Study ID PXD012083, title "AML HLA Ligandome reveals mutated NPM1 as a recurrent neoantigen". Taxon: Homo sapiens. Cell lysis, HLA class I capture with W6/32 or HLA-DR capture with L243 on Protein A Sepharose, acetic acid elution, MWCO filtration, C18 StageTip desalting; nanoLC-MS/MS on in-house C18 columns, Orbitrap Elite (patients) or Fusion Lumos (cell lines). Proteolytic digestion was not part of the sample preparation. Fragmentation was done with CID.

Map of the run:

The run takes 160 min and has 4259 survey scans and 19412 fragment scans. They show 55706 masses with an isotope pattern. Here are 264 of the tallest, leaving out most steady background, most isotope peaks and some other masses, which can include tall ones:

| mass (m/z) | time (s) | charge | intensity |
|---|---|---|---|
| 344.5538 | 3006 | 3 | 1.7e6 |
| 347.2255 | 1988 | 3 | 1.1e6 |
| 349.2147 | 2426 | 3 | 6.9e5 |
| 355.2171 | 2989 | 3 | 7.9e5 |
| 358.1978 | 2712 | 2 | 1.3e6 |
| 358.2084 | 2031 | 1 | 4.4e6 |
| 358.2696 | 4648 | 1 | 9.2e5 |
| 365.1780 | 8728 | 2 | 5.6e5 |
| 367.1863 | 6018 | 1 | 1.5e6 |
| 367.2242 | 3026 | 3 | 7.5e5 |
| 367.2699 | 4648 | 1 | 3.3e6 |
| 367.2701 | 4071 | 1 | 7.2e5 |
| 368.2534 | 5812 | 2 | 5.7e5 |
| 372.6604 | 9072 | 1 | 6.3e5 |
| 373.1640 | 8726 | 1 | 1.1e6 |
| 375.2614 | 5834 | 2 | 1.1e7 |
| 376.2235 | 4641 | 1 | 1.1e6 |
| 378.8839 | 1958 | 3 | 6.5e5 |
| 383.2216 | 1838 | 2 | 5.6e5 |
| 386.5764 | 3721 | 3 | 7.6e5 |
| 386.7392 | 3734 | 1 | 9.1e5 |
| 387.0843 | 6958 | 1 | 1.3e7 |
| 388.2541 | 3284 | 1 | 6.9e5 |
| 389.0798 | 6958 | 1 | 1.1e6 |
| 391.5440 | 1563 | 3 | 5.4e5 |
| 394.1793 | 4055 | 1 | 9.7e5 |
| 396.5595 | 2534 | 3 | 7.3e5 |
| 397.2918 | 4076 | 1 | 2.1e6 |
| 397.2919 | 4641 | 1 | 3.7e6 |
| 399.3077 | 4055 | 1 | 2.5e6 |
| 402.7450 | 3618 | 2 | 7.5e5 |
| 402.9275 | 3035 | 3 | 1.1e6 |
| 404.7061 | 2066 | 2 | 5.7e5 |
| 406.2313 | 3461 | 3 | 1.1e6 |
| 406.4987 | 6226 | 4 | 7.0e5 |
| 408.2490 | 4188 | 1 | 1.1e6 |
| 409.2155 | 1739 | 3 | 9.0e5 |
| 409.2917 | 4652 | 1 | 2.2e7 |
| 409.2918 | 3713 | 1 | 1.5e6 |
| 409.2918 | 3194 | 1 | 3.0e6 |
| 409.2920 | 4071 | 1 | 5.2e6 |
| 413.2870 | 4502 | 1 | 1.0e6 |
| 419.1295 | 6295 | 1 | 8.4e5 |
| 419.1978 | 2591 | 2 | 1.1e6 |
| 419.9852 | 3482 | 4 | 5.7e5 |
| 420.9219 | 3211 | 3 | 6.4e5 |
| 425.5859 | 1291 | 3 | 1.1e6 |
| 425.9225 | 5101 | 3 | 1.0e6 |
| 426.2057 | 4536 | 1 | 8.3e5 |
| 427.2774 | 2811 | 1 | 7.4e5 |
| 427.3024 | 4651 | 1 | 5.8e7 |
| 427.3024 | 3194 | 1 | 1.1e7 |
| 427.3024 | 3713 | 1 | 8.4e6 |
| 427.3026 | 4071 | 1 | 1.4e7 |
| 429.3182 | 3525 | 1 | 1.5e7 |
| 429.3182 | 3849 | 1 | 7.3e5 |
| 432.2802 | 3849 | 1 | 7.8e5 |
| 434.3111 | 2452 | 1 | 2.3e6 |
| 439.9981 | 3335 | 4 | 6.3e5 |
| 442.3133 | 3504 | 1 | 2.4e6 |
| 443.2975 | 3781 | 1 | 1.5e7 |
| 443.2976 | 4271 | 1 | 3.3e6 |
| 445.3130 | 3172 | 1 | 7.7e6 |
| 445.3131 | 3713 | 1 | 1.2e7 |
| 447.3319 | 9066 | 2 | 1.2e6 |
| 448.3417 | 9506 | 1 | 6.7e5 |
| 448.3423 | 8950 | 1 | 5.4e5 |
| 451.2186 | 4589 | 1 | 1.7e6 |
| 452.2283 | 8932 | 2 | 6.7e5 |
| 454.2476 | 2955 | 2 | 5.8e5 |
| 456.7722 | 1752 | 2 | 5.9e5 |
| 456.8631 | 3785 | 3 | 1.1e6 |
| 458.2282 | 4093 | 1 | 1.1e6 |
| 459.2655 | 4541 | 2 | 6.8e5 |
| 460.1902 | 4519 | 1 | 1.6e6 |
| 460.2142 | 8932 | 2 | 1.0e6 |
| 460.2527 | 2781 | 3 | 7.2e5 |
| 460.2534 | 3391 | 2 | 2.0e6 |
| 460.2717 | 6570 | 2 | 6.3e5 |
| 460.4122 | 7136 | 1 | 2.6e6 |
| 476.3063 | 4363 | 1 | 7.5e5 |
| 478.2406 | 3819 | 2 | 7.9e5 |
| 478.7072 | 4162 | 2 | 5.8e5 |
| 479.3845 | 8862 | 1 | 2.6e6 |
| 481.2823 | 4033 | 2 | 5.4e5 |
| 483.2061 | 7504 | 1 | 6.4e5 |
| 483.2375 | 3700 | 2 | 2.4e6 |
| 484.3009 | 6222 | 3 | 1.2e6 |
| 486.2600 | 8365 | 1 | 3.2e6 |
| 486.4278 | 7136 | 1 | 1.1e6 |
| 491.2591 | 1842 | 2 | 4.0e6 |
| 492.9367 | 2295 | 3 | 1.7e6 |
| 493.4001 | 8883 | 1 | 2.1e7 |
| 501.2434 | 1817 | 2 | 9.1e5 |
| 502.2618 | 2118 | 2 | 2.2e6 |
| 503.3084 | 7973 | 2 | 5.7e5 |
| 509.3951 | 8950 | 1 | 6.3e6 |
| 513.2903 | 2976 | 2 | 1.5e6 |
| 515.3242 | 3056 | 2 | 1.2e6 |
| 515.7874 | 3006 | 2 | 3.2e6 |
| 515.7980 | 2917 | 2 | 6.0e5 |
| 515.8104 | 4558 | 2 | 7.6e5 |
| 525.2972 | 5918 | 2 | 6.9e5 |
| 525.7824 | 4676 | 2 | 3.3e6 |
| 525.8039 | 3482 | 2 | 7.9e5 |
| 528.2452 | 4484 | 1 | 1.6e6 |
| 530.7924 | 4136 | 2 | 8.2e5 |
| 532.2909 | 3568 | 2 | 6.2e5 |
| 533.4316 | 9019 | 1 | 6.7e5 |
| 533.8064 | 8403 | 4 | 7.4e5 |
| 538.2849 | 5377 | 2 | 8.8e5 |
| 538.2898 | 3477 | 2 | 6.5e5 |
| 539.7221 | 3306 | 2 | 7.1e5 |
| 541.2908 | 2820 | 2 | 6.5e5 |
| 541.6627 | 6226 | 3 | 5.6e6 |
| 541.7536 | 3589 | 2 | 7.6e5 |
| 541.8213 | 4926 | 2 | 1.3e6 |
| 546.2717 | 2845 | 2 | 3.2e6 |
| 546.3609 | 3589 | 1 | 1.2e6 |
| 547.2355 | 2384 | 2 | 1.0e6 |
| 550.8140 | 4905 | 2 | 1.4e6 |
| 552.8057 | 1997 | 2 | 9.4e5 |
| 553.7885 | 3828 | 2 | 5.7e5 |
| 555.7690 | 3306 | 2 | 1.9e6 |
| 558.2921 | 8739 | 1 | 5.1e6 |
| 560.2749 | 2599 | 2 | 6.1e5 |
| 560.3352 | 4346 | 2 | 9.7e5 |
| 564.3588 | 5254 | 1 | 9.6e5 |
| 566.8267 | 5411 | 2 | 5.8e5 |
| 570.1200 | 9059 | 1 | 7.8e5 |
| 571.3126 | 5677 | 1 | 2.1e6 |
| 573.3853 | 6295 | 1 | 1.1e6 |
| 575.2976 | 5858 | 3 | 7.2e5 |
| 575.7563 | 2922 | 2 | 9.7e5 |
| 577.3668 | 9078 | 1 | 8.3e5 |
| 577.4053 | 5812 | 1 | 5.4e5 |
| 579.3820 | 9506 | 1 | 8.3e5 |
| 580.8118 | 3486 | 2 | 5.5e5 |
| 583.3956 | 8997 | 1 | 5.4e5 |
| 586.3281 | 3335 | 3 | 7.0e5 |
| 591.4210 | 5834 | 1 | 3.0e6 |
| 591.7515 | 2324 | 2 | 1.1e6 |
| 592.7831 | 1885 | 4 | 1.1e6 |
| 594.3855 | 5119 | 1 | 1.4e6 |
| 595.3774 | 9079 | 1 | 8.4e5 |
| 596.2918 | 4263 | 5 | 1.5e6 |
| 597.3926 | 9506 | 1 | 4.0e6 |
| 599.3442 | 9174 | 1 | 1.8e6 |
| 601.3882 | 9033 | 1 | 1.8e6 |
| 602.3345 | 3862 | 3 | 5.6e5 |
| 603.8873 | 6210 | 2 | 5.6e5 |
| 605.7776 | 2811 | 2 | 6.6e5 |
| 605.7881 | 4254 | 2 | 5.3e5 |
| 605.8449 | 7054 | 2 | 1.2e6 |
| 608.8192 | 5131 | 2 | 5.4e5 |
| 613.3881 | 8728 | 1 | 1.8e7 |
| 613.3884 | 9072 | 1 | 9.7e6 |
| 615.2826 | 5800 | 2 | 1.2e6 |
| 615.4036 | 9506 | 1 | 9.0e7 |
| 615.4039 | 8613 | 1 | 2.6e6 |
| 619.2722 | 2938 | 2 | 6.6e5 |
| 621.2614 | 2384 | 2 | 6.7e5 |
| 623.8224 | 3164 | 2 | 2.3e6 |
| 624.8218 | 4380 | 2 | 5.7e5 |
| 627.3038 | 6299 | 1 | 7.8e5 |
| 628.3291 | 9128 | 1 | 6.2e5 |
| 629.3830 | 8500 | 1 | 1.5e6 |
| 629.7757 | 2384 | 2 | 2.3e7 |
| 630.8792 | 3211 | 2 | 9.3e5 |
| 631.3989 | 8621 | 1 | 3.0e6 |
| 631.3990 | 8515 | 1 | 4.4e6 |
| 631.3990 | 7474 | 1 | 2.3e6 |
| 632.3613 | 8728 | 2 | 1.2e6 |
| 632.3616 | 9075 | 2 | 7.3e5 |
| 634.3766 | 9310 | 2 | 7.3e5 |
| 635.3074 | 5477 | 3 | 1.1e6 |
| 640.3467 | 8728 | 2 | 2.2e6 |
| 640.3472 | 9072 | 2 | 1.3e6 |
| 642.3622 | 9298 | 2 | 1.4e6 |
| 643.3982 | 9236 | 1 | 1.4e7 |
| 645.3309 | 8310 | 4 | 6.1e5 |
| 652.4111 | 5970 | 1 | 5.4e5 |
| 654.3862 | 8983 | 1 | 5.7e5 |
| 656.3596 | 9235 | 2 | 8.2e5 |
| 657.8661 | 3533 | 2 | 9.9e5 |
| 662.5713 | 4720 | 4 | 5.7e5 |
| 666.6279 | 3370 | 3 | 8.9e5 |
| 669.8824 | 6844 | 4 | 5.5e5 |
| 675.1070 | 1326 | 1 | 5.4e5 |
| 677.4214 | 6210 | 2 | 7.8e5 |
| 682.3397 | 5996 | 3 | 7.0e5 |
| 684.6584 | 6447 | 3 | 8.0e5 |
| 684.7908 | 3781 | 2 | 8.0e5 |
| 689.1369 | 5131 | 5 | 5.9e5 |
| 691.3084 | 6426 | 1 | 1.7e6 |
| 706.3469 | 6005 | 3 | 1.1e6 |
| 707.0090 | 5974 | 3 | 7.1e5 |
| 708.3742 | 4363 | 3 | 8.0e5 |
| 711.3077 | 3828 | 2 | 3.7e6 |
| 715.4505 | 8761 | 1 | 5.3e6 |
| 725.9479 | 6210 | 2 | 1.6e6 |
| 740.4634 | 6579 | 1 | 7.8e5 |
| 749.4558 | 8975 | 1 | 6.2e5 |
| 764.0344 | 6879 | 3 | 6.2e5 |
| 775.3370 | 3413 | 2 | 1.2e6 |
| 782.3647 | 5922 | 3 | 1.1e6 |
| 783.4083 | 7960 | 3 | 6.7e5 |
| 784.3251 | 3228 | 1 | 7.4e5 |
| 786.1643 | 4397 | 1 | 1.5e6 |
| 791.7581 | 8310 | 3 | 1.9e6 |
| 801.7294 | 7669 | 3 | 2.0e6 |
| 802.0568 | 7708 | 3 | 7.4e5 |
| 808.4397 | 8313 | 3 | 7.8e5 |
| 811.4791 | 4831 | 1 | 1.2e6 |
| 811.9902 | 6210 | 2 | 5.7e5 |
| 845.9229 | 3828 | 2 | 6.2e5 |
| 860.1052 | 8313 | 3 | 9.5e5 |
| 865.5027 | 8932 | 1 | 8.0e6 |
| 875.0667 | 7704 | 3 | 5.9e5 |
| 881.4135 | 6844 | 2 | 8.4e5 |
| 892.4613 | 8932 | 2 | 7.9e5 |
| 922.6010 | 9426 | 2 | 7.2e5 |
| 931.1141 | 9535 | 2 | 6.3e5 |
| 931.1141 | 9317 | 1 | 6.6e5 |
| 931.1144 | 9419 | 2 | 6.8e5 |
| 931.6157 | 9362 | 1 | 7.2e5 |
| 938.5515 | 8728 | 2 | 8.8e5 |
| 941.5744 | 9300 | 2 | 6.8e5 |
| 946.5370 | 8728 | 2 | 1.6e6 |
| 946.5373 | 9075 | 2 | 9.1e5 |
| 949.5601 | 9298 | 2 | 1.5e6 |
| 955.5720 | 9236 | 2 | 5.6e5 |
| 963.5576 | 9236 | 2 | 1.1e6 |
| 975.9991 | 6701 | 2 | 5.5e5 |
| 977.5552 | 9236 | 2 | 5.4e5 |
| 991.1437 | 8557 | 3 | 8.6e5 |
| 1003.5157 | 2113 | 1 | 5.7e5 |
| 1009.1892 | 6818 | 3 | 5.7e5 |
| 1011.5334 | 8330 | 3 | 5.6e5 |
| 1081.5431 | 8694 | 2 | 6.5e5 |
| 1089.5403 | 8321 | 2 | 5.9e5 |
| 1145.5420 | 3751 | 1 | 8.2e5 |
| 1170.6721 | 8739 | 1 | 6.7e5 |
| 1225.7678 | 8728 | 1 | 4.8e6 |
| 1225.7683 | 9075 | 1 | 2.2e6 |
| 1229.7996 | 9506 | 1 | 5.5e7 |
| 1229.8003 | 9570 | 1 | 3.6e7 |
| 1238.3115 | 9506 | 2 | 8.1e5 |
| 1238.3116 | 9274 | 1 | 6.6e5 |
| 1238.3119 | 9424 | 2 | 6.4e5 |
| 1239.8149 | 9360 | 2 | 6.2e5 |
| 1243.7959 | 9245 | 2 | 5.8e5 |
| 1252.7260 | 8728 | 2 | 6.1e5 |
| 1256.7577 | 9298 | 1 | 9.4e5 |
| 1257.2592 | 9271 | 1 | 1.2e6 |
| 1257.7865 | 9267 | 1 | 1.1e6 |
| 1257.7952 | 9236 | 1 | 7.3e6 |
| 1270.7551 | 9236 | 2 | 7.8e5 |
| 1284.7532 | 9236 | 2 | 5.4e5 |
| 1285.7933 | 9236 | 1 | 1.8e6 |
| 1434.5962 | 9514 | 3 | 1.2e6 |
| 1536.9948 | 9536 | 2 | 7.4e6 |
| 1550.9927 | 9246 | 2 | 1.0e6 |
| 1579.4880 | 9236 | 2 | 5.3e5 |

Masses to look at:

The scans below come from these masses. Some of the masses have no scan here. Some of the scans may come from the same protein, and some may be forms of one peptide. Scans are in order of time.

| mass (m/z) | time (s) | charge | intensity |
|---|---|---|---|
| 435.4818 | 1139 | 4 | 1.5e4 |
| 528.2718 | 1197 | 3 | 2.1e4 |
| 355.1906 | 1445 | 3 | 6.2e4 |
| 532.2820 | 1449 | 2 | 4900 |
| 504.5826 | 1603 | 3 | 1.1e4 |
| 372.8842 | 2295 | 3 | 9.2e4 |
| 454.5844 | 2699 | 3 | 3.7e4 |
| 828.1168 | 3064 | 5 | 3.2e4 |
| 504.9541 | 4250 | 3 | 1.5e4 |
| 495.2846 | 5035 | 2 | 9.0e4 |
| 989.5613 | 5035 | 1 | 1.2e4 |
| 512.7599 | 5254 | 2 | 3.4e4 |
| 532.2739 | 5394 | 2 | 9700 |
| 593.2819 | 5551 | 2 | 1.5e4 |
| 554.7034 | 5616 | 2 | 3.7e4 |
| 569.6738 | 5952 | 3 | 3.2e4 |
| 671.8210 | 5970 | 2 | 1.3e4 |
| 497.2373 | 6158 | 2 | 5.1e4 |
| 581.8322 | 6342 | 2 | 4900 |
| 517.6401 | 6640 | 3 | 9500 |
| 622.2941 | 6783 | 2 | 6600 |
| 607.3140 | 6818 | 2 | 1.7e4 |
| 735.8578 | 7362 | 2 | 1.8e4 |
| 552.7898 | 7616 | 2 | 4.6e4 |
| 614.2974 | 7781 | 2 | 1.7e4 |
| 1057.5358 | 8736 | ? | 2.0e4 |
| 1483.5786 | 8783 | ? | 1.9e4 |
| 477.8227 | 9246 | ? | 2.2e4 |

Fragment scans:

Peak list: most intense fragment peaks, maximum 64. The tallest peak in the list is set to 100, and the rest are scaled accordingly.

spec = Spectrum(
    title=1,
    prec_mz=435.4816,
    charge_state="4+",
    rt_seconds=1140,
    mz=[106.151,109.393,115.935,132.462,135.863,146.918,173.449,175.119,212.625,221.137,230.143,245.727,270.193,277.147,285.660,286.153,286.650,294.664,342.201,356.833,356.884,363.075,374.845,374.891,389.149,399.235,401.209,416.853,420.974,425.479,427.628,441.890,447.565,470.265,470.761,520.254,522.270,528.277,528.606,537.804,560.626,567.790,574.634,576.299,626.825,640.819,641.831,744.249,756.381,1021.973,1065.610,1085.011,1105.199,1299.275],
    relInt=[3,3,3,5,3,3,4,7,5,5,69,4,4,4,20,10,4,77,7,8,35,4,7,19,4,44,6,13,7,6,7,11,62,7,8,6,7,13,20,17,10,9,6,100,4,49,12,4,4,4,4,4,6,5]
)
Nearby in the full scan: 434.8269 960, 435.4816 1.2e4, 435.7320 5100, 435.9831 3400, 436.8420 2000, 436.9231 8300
Sequence: RLEQRQQPDEQRR
Certainty: very strong
Fragment matches: y1 = 175.119; y3(2+) = 230.143; b2 = 270.193; y4-18(2+) = 285.660; y4-17(2+) = 286.153; y4(2+) = 294.664; b5(2+) = 342.201; b3 = 399.235; y10(3+) = 447.565; b7(2+) = 470.265; y8-17(2+) = 520.254; b12(3+) = 522.270; y12(3+) = 528.277; b9-17(2+) = 567.790; b9(2+) = 576.299; b10(2+) = 640.819

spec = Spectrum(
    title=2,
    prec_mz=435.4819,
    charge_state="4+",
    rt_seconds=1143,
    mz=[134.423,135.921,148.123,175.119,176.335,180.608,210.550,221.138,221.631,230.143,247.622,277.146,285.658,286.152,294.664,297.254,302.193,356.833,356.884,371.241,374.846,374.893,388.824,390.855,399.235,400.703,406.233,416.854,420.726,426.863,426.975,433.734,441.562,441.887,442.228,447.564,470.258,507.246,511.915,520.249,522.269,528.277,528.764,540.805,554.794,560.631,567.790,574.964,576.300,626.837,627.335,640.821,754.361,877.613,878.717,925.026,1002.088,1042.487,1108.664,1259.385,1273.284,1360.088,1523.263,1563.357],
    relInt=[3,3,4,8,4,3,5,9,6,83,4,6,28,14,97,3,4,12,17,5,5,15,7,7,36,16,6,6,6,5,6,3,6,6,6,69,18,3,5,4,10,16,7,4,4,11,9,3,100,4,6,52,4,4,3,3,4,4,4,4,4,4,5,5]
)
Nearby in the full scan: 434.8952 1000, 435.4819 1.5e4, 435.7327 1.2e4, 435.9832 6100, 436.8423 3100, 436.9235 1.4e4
The same precursor as scan 1 and at about the same time. Recurring here: scan 1's b9(2+), b10(2+), b12(3+), y1, y3(2+), y4(2+), y10(3+) and y12(3+).
Sequence: RLEQRQQPDEQRR
Certainty: very strong
Fragment matches: y1 = 175.119; y3-17(2+) = 221.631; y3(2+) = 230.143; y4-18(2+) = 285.658; y4-17(2+) = 286.152; y4(2+) = 294.664; a3 = 371.241; b3 = 399.235; y6(2+) = 400.703; b6(2+) = 406.233; y10(3+) = 447.564; b7(2+) = 470.258; y8-17(2+) = 520.249; b12(3+) = 522.269; y12(3+) = 528.277; y8(2+) = 528.764; b9-17(2+) = 567.790; b9(2+) = 576.300; b10(2+) = 640.821

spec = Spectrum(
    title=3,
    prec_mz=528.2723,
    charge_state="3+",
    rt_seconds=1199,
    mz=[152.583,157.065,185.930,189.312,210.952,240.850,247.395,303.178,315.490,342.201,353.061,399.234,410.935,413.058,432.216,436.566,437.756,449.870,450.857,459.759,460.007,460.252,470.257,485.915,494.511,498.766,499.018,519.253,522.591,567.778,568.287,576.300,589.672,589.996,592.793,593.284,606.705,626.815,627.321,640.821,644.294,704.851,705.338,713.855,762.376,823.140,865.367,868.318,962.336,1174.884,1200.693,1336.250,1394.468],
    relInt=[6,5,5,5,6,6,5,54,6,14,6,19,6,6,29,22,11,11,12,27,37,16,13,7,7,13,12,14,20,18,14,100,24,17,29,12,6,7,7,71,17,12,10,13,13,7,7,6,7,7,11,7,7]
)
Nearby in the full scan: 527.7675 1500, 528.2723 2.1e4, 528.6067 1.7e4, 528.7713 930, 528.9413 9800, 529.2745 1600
Against scan 1, this peptide measures about 156.10 Da lighter. The peaks in common include scan 1's b3, b5(2+), b7(2+), b9(2+) and b10(2+).
Sequence: RLEQRQQPDEQR
Certainty: very strong
Fragment matches: y2 = 303.178; b5(2+) = 342.201; b3 = 399.234; y3 = 432.216; b7(2+) = 470.257; b9(2+) = 576.300; y9(2+) = 592.793; b10(2+) = 640.821; y5 = 644.294; b11(2+) = 704.851; y11-17(2+) = 705.338; y11(2+) = 713.855

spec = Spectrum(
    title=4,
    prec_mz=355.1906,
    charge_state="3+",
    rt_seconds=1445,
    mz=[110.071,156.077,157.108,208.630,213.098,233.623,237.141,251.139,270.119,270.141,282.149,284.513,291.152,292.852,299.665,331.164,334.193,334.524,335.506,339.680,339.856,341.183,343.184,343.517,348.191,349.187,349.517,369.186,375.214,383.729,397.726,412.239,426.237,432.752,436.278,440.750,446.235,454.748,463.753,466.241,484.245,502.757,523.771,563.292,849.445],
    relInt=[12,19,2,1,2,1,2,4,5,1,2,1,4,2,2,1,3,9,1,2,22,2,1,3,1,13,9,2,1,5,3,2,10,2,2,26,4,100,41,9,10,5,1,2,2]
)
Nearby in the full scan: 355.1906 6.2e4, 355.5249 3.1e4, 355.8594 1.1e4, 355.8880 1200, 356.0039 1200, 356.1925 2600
Sequence: RRMGPPVGGH
Certainty: very strong
Fragment matches: imm H = 110.071; y1 = 156.077; b2(2+) = 157.108; y2 = 213.098; y5(2+) = 233.623; b4(2+) = 251.139; y3 = 270.119; y6(2+) = 282.149; b5-17(2+) = 291.152; b5(2+) = 299.665; b6-17(2+) = 339.680; b6(2+) = 348.191; parent-18(3+) = 349.187; parent-17(3+) = 349.517; y4 = 369.186; b7(2+) = 397.726; b8(2+) = 426.237; b9-17(2+) = 446.235; b9(2+) = 454.748; y5 = 466.241; b4-17 = 484.245; y6 = 563.292

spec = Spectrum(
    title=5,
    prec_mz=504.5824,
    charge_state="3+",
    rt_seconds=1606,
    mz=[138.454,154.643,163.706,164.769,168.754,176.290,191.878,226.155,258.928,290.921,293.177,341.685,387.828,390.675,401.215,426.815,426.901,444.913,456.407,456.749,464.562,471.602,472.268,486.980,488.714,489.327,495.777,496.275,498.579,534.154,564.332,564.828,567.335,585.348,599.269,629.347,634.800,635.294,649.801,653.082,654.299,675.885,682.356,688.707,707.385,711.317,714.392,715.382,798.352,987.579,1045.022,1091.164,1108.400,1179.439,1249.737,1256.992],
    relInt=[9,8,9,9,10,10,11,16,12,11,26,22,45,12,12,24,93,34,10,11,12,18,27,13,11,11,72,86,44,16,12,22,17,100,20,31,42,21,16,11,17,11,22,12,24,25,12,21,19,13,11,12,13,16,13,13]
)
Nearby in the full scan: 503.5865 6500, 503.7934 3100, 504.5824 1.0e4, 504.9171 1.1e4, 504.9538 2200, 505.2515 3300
Sequence: GRYYGGGSEGGRAPK
Certainty: very strong
Fragment matches: y2-18 = 226.155; y6(2+) = 293.177; b8-18(2+) = 390.675; y8(2+) = 401.215; parent-18(3+) = 498.579; y6 = 585.348; b12(2+) = 599.269; b13(2+) = 634.800; y13(2+) = 649.801; b6 = 654.299; b7 = 711.317; y7 = 714.392; b8 = 798.352

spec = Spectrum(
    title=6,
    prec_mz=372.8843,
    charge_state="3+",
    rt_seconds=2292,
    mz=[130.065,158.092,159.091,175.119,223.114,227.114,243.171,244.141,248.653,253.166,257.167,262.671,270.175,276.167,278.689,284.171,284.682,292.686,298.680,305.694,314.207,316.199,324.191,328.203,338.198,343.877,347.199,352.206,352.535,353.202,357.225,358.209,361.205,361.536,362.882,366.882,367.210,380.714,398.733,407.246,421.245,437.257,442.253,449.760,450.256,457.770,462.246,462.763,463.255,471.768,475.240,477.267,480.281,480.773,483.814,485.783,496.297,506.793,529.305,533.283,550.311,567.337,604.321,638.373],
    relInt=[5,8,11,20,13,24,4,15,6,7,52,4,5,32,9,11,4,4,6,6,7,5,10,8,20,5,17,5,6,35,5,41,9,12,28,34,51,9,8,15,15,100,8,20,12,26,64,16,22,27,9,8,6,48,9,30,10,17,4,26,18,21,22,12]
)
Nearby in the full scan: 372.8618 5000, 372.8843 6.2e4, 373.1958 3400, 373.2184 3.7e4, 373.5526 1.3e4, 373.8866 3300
Sequence: SRIRAAWTR
Certainty: very strong
Fragment matches: y1-17 = 158.092; imm W = 159.091; y1 = 175.119; y3-17(2+) = 223.114; b2-17 = 227.114; b2 = 244.141; b4-17(2+) = 248.653; b4(2+) = 257.167; y2 = 276.167; b5-17(2+) = 284.171; b5(2+) = 292.686; b6(2+) = 328.203; y8(3+) = 343.877; b3 = 357.225; parent-18(3+) = 366.882; parent-17(3+) = 367.210; y6(2+) = 380.714; b7(2+) = 421.245; y7(2+) = 437.257; y3 = 462.246; b8-18(2+) = 462.763; b8-17(2+) = 463.255; b8(2+) = 471.768; b4-17 = 496.297; y8-17(2+) = 506.793; y4 = 533.283; b5-17 = 567.337; y5 = 604.321; b6-17 = 638.373

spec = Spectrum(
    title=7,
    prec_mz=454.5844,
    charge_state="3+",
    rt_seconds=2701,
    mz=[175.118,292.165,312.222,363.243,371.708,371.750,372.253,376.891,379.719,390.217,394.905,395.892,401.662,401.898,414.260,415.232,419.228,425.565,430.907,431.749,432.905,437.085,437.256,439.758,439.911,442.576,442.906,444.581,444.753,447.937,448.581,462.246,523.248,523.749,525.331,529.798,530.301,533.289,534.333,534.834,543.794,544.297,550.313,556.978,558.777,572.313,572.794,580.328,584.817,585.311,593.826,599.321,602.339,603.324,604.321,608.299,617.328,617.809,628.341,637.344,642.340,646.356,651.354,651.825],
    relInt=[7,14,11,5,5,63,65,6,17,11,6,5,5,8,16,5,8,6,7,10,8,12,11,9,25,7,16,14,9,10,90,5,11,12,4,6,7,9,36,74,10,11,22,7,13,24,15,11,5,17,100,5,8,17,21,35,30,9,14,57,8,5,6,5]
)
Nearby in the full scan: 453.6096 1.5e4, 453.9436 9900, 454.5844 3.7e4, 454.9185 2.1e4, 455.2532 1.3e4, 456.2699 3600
Relative to scan 6, this peptide measures about 245.10 Da heavier. The peaks in common include scan 6's y1, y3, y5 and y7(2+). Moved by the same mass, divided by the ion's charge: that scan's b4(2+) to 379.719 (b7(2+) here), b5(2+) to 415.232 (b8(2+) here), b7(2+) to 543.794 (b10(2+) here).
Sequence: ASSSRIRAAWTR
Certainty: very strong
Fragment matches: y1 = 175.118; y6-18(2+) = 371.708; b7(2+) = 379.719; y10(3+) = 401.898; b8(2+) = 415.232; y11(3+) = 430.907; y7(2+) = 437.256; parent-18(3+) = 448.581; y3 = 462.246; b10(2+) = 543.794; b10(2+) M+1 = 544.297; y9-17(2+) = 550.313; y10-17(2+) = 593.826; y10(2+) = 602.339; y5 = 604.321; y11-17(2+) = 637.344

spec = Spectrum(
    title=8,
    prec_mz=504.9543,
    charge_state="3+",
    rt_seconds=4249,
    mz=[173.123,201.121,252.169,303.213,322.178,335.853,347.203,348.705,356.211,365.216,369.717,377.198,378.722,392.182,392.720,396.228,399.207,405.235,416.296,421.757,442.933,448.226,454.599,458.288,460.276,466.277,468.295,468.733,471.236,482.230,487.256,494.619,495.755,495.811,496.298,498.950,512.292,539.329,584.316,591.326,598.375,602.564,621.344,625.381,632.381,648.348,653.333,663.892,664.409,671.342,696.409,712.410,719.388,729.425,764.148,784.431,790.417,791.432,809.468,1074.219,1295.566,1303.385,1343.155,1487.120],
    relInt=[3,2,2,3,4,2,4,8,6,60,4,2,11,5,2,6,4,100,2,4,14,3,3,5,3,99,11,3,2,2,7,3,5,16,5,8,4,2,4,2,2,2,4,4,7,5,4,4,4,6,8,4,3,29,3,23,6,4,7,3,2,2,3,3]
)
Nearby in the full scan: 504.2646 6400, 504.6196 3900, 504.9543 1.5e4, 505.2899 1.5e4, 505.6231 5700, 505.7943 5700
Sequence: GEQRISLPESLKR
Certainty: very strong
Fragment matches: y4(2+) = 252.169; y2 = 303.213; y6-18(2+) = 356.211; y6(2+) = 365.216; b7(2+) = 392.720; y3 = 416.296; y7(2+) = 421.757; y11(3+) = 442.933; b4 = 471.236; parent-18(3+) = 498.950; b5 = 584.316; y5 = 632.381; b6-18 = 653.333; y11(2+) = 663.892; b6 = 671.342; y6 = 729.425; b7 = 784.431

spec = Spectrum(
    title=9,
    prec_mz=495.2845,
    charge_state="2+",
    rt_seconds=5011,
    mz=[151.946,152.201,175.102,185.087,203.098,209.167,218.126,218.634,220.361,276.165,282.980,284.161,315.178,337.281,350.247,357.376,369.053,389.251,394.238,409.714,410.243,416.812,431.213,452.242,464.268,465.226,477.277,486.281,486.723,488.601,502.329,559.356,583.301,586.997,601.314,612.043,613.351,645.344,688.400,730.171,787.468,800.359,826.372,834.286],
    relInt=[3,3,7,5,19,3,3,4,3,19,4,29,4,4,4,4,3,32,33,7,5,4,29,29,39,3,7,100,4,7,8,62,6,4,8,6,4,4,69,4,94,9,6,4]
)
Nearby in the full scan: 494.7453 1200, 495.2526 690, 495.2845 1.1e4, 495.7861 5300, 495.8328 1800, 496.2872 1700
Sequence: TTVEGLITR
Certainty: very strong
Fragment matches: y2 = 276.165; b3-18 = 284.161; y3 = 389.251; y7(2+) = 394.238; b4 = 431.213; parent-18(2+) = 486.281; y4 = 502.329; y5 = 559.356; b6-18 = 583.301; b6 = 601.314; y6 = 688.400; y7 = 787.468

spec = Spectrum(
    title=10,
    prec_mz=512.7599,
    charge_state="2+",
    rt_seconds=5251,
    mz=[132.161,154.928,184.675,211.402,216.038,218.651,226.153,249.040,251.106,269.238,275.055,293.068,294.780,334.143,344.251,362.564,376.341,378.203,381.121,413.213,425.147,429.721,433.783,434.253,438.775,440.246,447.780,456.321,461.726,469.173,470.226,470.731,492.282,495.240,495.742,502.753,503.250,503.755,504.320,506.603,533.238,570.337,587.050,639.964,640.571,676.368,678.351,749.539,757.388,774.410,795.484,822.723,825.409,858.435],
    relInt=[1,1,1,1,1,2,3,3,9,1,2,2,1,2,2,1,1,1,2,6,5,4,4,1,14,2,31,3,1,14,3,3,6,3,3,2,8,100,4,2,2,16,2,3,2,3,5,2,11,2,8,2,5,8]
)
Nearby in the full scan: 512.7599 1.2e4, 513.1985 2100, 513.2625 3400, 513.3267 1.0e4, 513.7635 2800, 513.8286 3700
Sequence: QAFGEKITM
Certainty: strong
Fragment matches: y2 = 251.106; internal-FGE = 334.143; y7(2+) = 413.213; b8-17(2+) = 429.721; y4 = 492.282; parent-18(2+) = 503.755; b5 = 533.238; y6 = 678.351; b7-17 = 757.388; b7 = 774.410; y7 = 825.409; b8-17 = 858.435

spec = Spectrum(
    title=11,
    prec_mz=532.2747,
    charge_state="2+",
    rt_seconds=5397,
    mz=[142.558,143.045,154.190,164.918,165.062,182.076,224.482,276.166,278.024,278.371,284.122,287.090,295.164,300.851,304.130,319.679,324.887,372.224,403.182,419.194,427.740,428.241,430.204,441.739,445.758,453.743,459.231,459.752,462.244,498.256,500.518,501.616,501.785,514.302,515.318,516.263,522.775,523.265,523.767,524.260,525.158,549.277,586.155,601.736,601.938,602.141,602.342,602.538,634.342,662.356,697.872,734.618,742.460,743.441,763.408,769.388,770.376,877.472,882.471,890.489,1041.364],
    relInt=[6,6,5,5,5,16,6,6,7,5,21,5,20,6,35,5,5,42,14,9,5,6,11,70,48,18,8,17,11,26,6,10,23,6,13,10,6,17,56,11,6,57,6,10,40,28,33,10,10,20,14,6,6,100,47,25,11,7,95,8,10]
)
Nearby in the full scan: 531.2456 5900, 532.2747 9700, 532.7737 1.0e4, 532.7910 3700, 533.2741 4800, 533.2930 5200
Sequence: no peptide assigned
Some peaks fit a peptide that may have been co-isolated: DSVTISWTR, charge 2, m/z 532.77; its peaks: y2 = 276.166; b4 = 403.182; y3 = 462.244; b5 = 516.263; y4 = 549.277; y6 = 763.408

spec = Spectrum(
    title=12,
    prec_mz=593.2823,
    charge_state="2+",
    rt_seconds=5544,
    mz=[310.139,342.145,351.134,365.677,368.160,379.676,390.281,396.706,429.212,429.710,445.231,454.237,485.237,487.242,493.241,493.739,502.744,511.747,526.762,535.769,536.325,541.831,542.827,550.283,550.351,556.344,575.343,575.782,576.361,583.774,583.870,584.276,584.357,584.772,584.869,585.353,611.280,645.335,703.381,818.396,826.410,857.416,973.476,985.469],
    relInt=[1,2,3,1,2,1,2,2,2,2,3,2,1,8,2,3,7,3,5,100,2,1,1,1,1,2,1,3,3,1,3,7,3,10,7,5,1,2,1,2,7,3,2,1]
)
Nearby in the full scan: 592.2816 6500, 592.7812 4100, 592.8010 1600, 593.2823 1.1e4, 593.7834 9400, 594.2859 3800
Sequence: DPFSKKDWY
Certainty: very strong
Fragment matches: b3-18 = 342.145; y2 = 368.160; y7(2+) = 487.242; b8-18(2+) = 493.739; b8(2+) = 502.744; y8-18(2+) = 526.762; y8(2+) = 535.769; parent-18(2+) = 584.276; parent-17(2+) = 584.772; y4 = 611.280; b6 = 703.381; b7 = 818.396; y6 = 826.410; y7 = 973.476

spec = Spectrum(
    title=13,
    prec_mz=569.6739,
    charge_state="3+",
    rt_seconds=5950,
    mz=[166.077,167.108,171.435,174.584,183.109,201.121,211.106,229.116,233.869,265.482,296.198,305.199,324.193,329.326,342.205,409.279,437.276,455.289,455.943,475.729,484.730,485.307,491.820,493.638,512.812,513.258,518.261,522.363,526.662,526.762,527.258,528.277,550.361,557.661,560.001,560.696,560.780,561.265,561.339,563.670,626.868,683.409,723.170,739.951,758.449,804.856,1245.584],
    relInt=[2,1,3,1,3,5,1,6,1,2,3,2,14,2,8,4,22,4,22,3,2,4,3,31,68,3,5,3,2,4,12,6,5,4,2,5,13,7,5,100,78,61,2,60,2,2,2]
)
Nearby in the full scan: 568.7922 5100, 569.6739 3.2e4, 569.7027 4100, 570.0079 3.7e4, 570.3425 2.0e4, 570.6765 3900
Sequence: EVILIDPFHKAIRR
Certainty: strong
Fragment matches: a2 = 201.121; b2-18 = 211.106; b2 = 229.116; b3-18 = 324.193; b3 = 342.205; b4-18 = 437.276; b4 = 455.289; y11(3+) = 455.943; y12(3+) = 493.638; y8(2+) = 512.812; y13(3+) = 526.662; b5-18 = 550.361; parent-18(3+) = 563.670; y10(2+) = 626.868; b6 = 683.409; y12(2+) = 739.951; b13-17(2+) = 758.449

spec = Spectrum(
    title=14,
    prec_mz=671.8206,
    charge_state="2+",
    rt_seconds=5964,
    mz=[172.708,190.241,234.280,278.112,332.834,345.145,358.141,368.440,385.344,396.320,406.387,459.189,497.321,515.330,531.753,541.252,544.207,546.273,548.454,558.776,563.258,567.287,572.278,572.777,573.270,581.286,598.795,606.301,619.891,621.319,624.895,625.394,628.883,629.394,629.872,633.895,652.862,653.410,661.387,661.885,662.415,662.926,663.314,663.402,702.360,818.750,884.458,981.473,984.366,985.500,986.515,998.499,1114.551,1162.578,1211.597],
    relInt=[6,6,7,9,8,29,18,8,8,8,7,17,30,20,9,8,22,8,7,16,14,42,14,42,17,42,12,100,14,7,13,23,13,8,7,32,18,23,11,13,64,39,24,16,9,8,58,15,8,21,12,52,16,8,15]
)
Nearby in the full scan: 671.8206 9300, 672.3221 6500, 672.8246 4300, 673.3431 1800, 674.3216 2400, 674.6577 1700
Sequence: MPEGEKLVNYY
Certainty: very strong
Fragment matches: internal-NY = 278.112; y2 = 345.145; b3 = 358.141; y3 = 459.189; b5 = 544.207; b10-18(2+) = 572.278; b10-17(2+) = 572.777; b10(2+) = 581.286; y10(2+) = 606.301; parent-17(2+) = 663.314; b8 = 884.458; b9-17 = 981.473; y8 = 985.500; b9 = 998.499; y9 = 1114.551; y10 = 1211.597

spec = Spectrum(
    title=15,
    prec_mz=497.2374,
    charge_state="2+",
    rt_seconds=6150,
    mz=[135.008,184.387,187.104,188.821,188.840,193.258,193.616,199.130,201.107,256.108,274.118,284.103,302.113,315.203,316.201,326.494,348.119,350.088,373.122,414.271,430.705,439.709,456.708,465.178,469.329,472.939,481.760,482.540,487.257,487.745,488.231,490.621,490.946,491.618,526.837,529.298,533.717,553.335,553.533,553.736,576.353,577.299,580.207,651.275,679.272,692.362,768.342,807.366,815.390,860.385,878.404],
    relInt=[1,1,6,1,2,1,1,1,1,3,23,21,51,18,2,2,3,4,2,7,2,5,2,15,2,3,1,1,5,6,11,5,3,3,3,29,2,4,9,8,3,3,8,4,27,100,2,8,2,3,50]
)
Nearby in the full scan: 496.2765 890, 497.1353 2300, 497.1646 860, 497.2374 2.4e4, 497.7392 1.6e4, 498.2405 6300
Sequence: DWYDVKAP
Certainty: very strong
Fragment matches: a2 = 274.118; b2-18 = 284.103; b2 = 302.113; y3 = 315.203; y4 = 414.271; b7-18(2+) = 430.705; b7(2+) = 439.709; b3 = 465.178; parent-18(2+) = 488.231; y5 = 529.298; b4 = 580.207; a5 = 651.275; b5 = 679.272; y6 = 692.362; b6 = 807.366; b7 = 878.404

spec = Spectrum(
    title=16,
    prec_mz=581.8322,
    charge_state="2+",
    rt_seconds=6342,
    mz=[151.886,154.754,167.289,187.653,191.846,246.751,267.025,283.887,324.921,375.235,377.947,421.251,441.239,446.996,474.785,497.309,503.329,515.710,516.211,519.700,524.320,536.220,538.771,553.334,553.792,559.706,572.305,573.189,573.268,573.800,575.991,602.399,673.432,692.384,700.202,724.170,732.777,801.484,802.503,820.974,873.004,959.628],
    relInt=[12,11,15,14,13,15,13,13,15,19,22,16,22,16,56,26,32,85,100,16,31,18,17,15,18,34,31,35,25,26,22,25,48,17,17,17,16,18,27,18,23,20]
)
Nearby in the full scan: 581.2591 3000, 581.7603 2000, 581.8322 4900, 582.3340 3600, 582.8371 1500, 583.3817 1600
Sequence: DVFQAVKSLR
Certainty: very strong
Fragment matches: y3 = 375.235; y8(2+) = 474.785; y4 = 503.329; y9(2+) = 524.320; y5 = 602.399; y6 = 673.432

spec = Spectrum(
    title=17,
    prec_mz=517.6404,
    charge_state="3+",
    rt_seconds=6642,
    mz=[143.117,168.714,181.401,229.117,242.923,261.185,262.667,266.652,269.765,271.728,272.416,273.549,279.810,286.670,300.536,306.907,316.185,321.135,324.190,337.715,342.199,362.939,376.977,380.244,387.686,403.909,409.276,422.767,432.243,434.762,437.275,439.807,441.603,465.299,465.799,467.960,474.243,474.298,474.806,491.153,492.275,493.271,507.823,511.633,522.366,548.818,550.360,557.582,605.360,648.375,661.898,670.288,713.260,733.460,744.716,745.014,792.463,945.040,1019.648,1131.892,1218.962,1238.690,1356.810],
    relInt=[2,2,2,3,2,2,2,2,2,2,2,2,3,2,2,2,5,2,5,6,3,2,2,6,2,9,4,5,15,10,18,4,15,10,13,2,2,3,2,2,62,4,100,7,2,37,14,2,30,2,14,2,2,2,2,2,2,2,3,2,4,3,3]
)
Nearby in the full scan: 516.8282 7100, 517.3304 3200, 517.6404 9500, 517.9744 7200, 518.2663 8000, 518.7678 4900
Relative to scan 13, the neutral mass is about 156.10 Da lighter. The peaks in common include scan 13's b2 and b3. Moved by the same mass, divided by the ion's charge: that scan's y8(2+) to 434.762 (y7(2+) here), y10(2+) to 548.818 (y9(2+) here), y11(3+) to 403.909 (y10(3+) here), y12(2+) to 661.898 (y11(2+) here), y12(3+) to 441.603 (y11(3+) here).
Sequence: EVILIDPFHKAIR
Certainty: strong
Fragment matches: b2 = 229.117; b3-18 = 324.190; b3 = 342.199; y10(3+) = 403.909; y7(2+) = 434.762; b4-18 = 437.275; y11(3+) = 441.603; y8(2+) = 492.275; parent-18(3+) = 511.633; y9(2+) = 548.818; b5-18 = 550.360; y10(2+) = 605.360; y11(2+) = 661.898

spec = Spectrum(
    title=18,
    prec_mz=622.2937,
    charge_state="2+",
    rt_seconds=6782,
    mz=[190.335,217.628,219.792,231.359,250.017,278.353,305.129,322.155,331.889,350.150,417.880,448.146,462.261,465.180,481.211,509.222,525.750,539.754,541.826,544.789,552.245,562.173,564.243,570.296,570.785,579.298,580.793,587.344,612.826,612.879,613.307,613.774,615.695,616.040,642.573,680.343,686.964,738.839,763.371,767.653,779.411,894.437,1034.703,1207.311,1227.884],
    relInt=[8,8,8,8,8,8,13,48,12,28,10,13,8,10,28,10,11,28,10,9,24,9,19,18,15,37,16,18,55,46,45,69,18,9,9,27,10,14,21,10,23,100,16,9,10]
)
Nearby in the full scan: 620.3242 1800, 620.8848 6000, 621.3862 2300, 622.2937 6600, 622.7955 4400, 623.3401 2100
Sequence: WYDVKAPAM(ox)F
Certainty: very strong
Fragment matches: a2 = 322.155; b2 = 350.150; b3 = 465.180; y4 = 481.211; b9(2+) = 539.754; y5 = 552.245; b4 = 564.243; parent-17(2+) = 613.774; y6 = 680.343; b6 = 763.371; y7 = 779.411; y8 = 894.437

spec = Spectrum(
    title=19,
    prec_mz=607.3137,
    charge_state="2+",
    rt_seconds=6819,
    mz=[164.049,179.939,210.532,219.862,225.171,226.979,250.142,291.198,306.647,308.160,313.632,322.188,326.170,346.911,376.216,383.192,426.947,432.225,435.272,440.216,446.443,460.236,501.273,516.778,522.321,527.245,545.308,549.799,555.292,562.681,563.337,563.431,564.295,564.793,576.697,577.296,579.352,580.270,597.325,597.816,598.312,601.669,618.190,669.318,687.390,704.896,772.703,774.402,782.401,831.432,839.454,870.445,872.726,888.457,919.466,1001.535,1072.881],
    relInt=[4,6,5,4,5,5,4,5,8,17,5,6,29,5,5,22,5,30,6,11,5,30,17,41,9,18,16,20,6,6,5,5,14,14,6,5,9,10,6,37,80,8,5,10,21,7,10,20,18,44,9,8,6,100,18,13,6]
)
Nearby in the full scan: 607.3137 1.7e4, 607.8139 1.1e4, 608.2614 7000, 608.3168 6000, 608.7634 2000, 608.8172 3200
Sequence: DPLGGSAAIHLY
Certainty: very strong
Fragment matches: b3-18 = 308.160; internal-AIH = 322.188; b3 = 326.170; b4 = 383.192; y3 = 432.225; internal-AIHL = 435.272; b5 = 440.216; b10(2+) = 460.236; y10(2+) = 501.273; b11(2+) = 516.778; b6 = 527.245; y4 = 545.308; y11(2+) = 549.799; b7-18 = 580.270; parent-18(2+) = 598.312; b8 = 669.318; y6 = 687.390; y7 = 774.402; b9 = 782.401; y8 = 831.432; y9-18 = 870.445; y9 = 888.457; b10 = 919.466; y10 = 1001.535

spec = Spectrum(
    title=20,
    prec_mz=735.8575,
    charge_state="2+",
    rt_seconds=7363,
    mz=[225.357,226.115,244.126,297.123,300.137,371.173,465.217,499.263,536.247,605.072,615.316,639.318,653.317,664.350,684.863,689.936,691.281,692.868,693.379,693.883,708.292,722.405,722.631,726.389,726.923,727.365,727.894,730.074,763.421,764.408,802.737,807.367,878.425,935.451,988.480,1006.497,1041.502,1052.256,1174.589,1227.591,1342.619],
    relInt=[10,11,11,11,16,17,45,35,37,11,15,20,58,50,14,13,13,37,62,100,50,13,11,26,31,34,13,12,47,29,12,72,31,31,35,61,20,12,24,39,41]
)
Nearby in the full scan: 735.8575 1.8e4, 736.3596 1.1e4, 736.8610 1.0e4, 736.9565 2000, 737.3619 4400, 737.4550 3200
Sequence: KDWYDVKAPAMF
Certainty: very strong
Fragment matches: b2-18 = 226.115; b2 = 244.126; y2 = 297.123; internal-PAM = 300.137; internal-APAM = 371.173; y4 = 465.217; y5 = 536.247; b11(2+) = 653.317; y6 = 664.350; b5-17 = 691.281; b5 = 708.292; y7 = 763.421; b6 = 807.367; b7 = 935.451; b8-18 = 988.480; b8 = 1006.497; y9 = 1041.502; b10 = 1174.589; y10 = 1227.591; y11 = 1342.619

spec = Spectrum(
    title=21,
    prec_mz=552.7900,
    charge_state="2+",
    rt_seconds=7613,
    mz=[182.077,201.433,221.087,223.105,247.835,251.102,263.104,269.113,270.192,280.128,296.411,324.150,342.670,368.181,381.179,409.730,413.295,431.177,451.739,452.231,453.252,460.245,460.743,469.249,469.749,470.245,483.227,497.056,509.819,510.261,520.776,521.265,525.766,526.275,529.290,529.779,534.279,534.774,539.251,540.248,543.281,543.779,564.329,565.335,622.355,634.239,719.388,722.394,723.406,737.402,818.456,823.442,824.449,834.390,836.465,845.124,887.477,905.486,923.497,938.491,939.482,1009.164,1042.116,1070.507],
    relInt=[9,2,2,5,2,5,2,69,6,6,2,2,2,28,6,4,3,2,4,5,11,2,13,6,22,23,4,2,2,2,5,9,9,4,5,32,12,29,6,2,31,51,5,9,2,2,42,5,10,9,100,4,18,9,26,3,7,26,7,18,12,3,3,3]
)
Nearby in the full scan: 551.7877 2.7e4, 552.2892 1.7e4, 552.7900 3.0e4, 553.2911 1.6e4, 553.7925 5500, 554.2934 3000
Sequence: unassigned

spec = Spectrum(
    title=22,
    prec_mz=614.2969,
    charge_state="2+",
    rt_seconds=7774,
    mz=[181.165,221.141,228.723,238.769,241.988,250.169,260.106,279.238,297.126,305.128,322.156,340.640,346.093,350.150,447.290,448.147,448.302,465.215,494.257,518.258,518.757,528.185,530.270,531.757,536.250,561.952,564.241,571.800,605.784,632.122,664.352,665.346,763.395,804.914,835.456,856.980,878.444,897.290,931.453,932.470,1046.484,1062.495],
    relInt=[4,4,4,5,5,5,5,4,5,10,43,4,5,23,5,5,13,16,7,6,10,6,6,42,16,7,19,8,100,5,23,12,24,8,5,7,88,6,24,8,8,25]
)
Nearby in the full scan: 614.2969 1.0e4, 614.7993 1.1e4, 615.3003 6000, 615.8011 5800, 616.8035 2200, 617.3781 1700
Relative to scan 18, the neutral mass is about 15.99 Da lighter. The peaks in common include that scan's b2 and b4. Shifted by that mass, divided by the ion's charge: scan 18's b9(2+) to 531.757, y4 to 465.215, y5 to 536.250, y6 to 664.352, y8 to 878.444.
Sequence: WYDVKAPAMF
Certainty: very strong
Fragment matches: y2 = 297.126; a2 = 322.156; b2 = 350.150; y4 = 465.215; b9(2+) = 531.757; y5 = 536.250; b4 = 564.241; parent-17(2+) = 605.784; y6 = 664.352; y8 = 878.444; b8 = 931.453; b9 = 1062.495

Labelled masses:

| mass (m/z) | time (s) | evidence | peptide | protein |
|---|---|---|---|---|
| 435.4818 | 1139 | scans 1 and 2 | RLEQRQQPDEQRR | HNRNPL |
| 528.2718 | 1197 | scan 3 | RLEQRQQPDEQR | HNRNPL |
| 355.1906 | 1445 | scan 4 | RRMGPPVGGH | HNRNPL |
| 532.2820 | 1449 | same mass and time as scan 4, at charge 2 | RRMGPPVGGH | HNRNPL |
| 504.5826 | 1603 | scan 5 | GRYYGGGSEGGRAPK | HNRNPL |
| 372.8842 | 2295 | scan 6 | SRIRAAWTR | NID1 |
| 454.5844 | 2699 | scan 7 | ASSSRIRAAWTR | NID1 |
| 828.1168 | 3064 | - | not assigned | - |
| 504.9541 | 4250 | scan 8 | GEQRISLPESLKR | C3 |
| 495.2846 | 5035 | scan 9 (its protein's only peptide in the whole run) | TTVEGLITR | ZPR1 (rests on one peptide) |
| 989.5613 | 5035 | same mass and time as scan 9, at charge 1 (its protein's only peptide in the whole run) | TTVEGLITR | ZPR1 (rests on one peptide) |
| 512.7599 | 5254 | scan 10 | QAFGEKITM | SDCBP |
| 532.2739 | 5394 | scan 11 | not assigned | - |
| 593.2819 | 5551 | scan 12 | DPFSKKDWY | RPS3A |
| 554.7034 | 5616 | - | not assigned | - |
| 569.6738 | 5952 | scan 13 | EVILIDPFHKAIRR | RPL15 |
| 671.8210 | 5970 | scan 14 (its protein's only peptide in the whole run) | MPEGEKLVNYY | TBC1D9B (rests on one peptide) |
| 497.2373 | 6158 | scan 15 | DWYDVKAP | RPS3A |
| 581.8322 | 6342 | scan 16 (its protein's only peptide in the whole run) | DVFQAVKSLR | PTPRE (rests on one peptide) |
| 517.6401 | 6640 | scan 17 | EVILIDPFHKAIR | RPL15 |
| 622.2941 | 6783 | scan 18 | WYDVKAPAM(ox)F | RPS3A |
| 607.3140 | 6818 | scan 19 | DPLGGSAAIHLY | CSF1R |
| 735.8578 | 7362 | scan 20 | KDWYDVKAPAMF | RPS3A |
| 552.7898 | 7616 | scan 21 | not assigned | - |
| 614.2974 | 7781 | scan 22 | WYDVKAPAMF | RPS3A |
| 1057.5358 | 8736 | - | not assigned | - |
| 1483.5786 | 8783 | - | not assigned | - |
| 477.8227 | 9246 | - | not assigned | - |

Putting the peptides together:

- Scans 1, 2, 3, 4 and 5: 4 peptides of Heterogeneous nuclear ribonucleoprotein L (HNRNPL, P14866). These scans cover residues 15-27, 45-59 and 343-352 of its 589 residues.
- Scans 6 and 7: 2 peptides of Nidogen-1 (NID1, P14543). These scans cover residues 3-14 of its 1247 residues.
- Scans 12, 15, 18, 20 and 22: 4 peptides of Small ribosomal subunit protein eS1 (RPS3A, P61247). These scans cover residues 23-39 of its 264 residues.
- Scans 13 and 17: 2 peptides of Large ribosomal subunit protein eL15 (RPL15, P61313). These scans cover residues 131-144 of its 204 residues.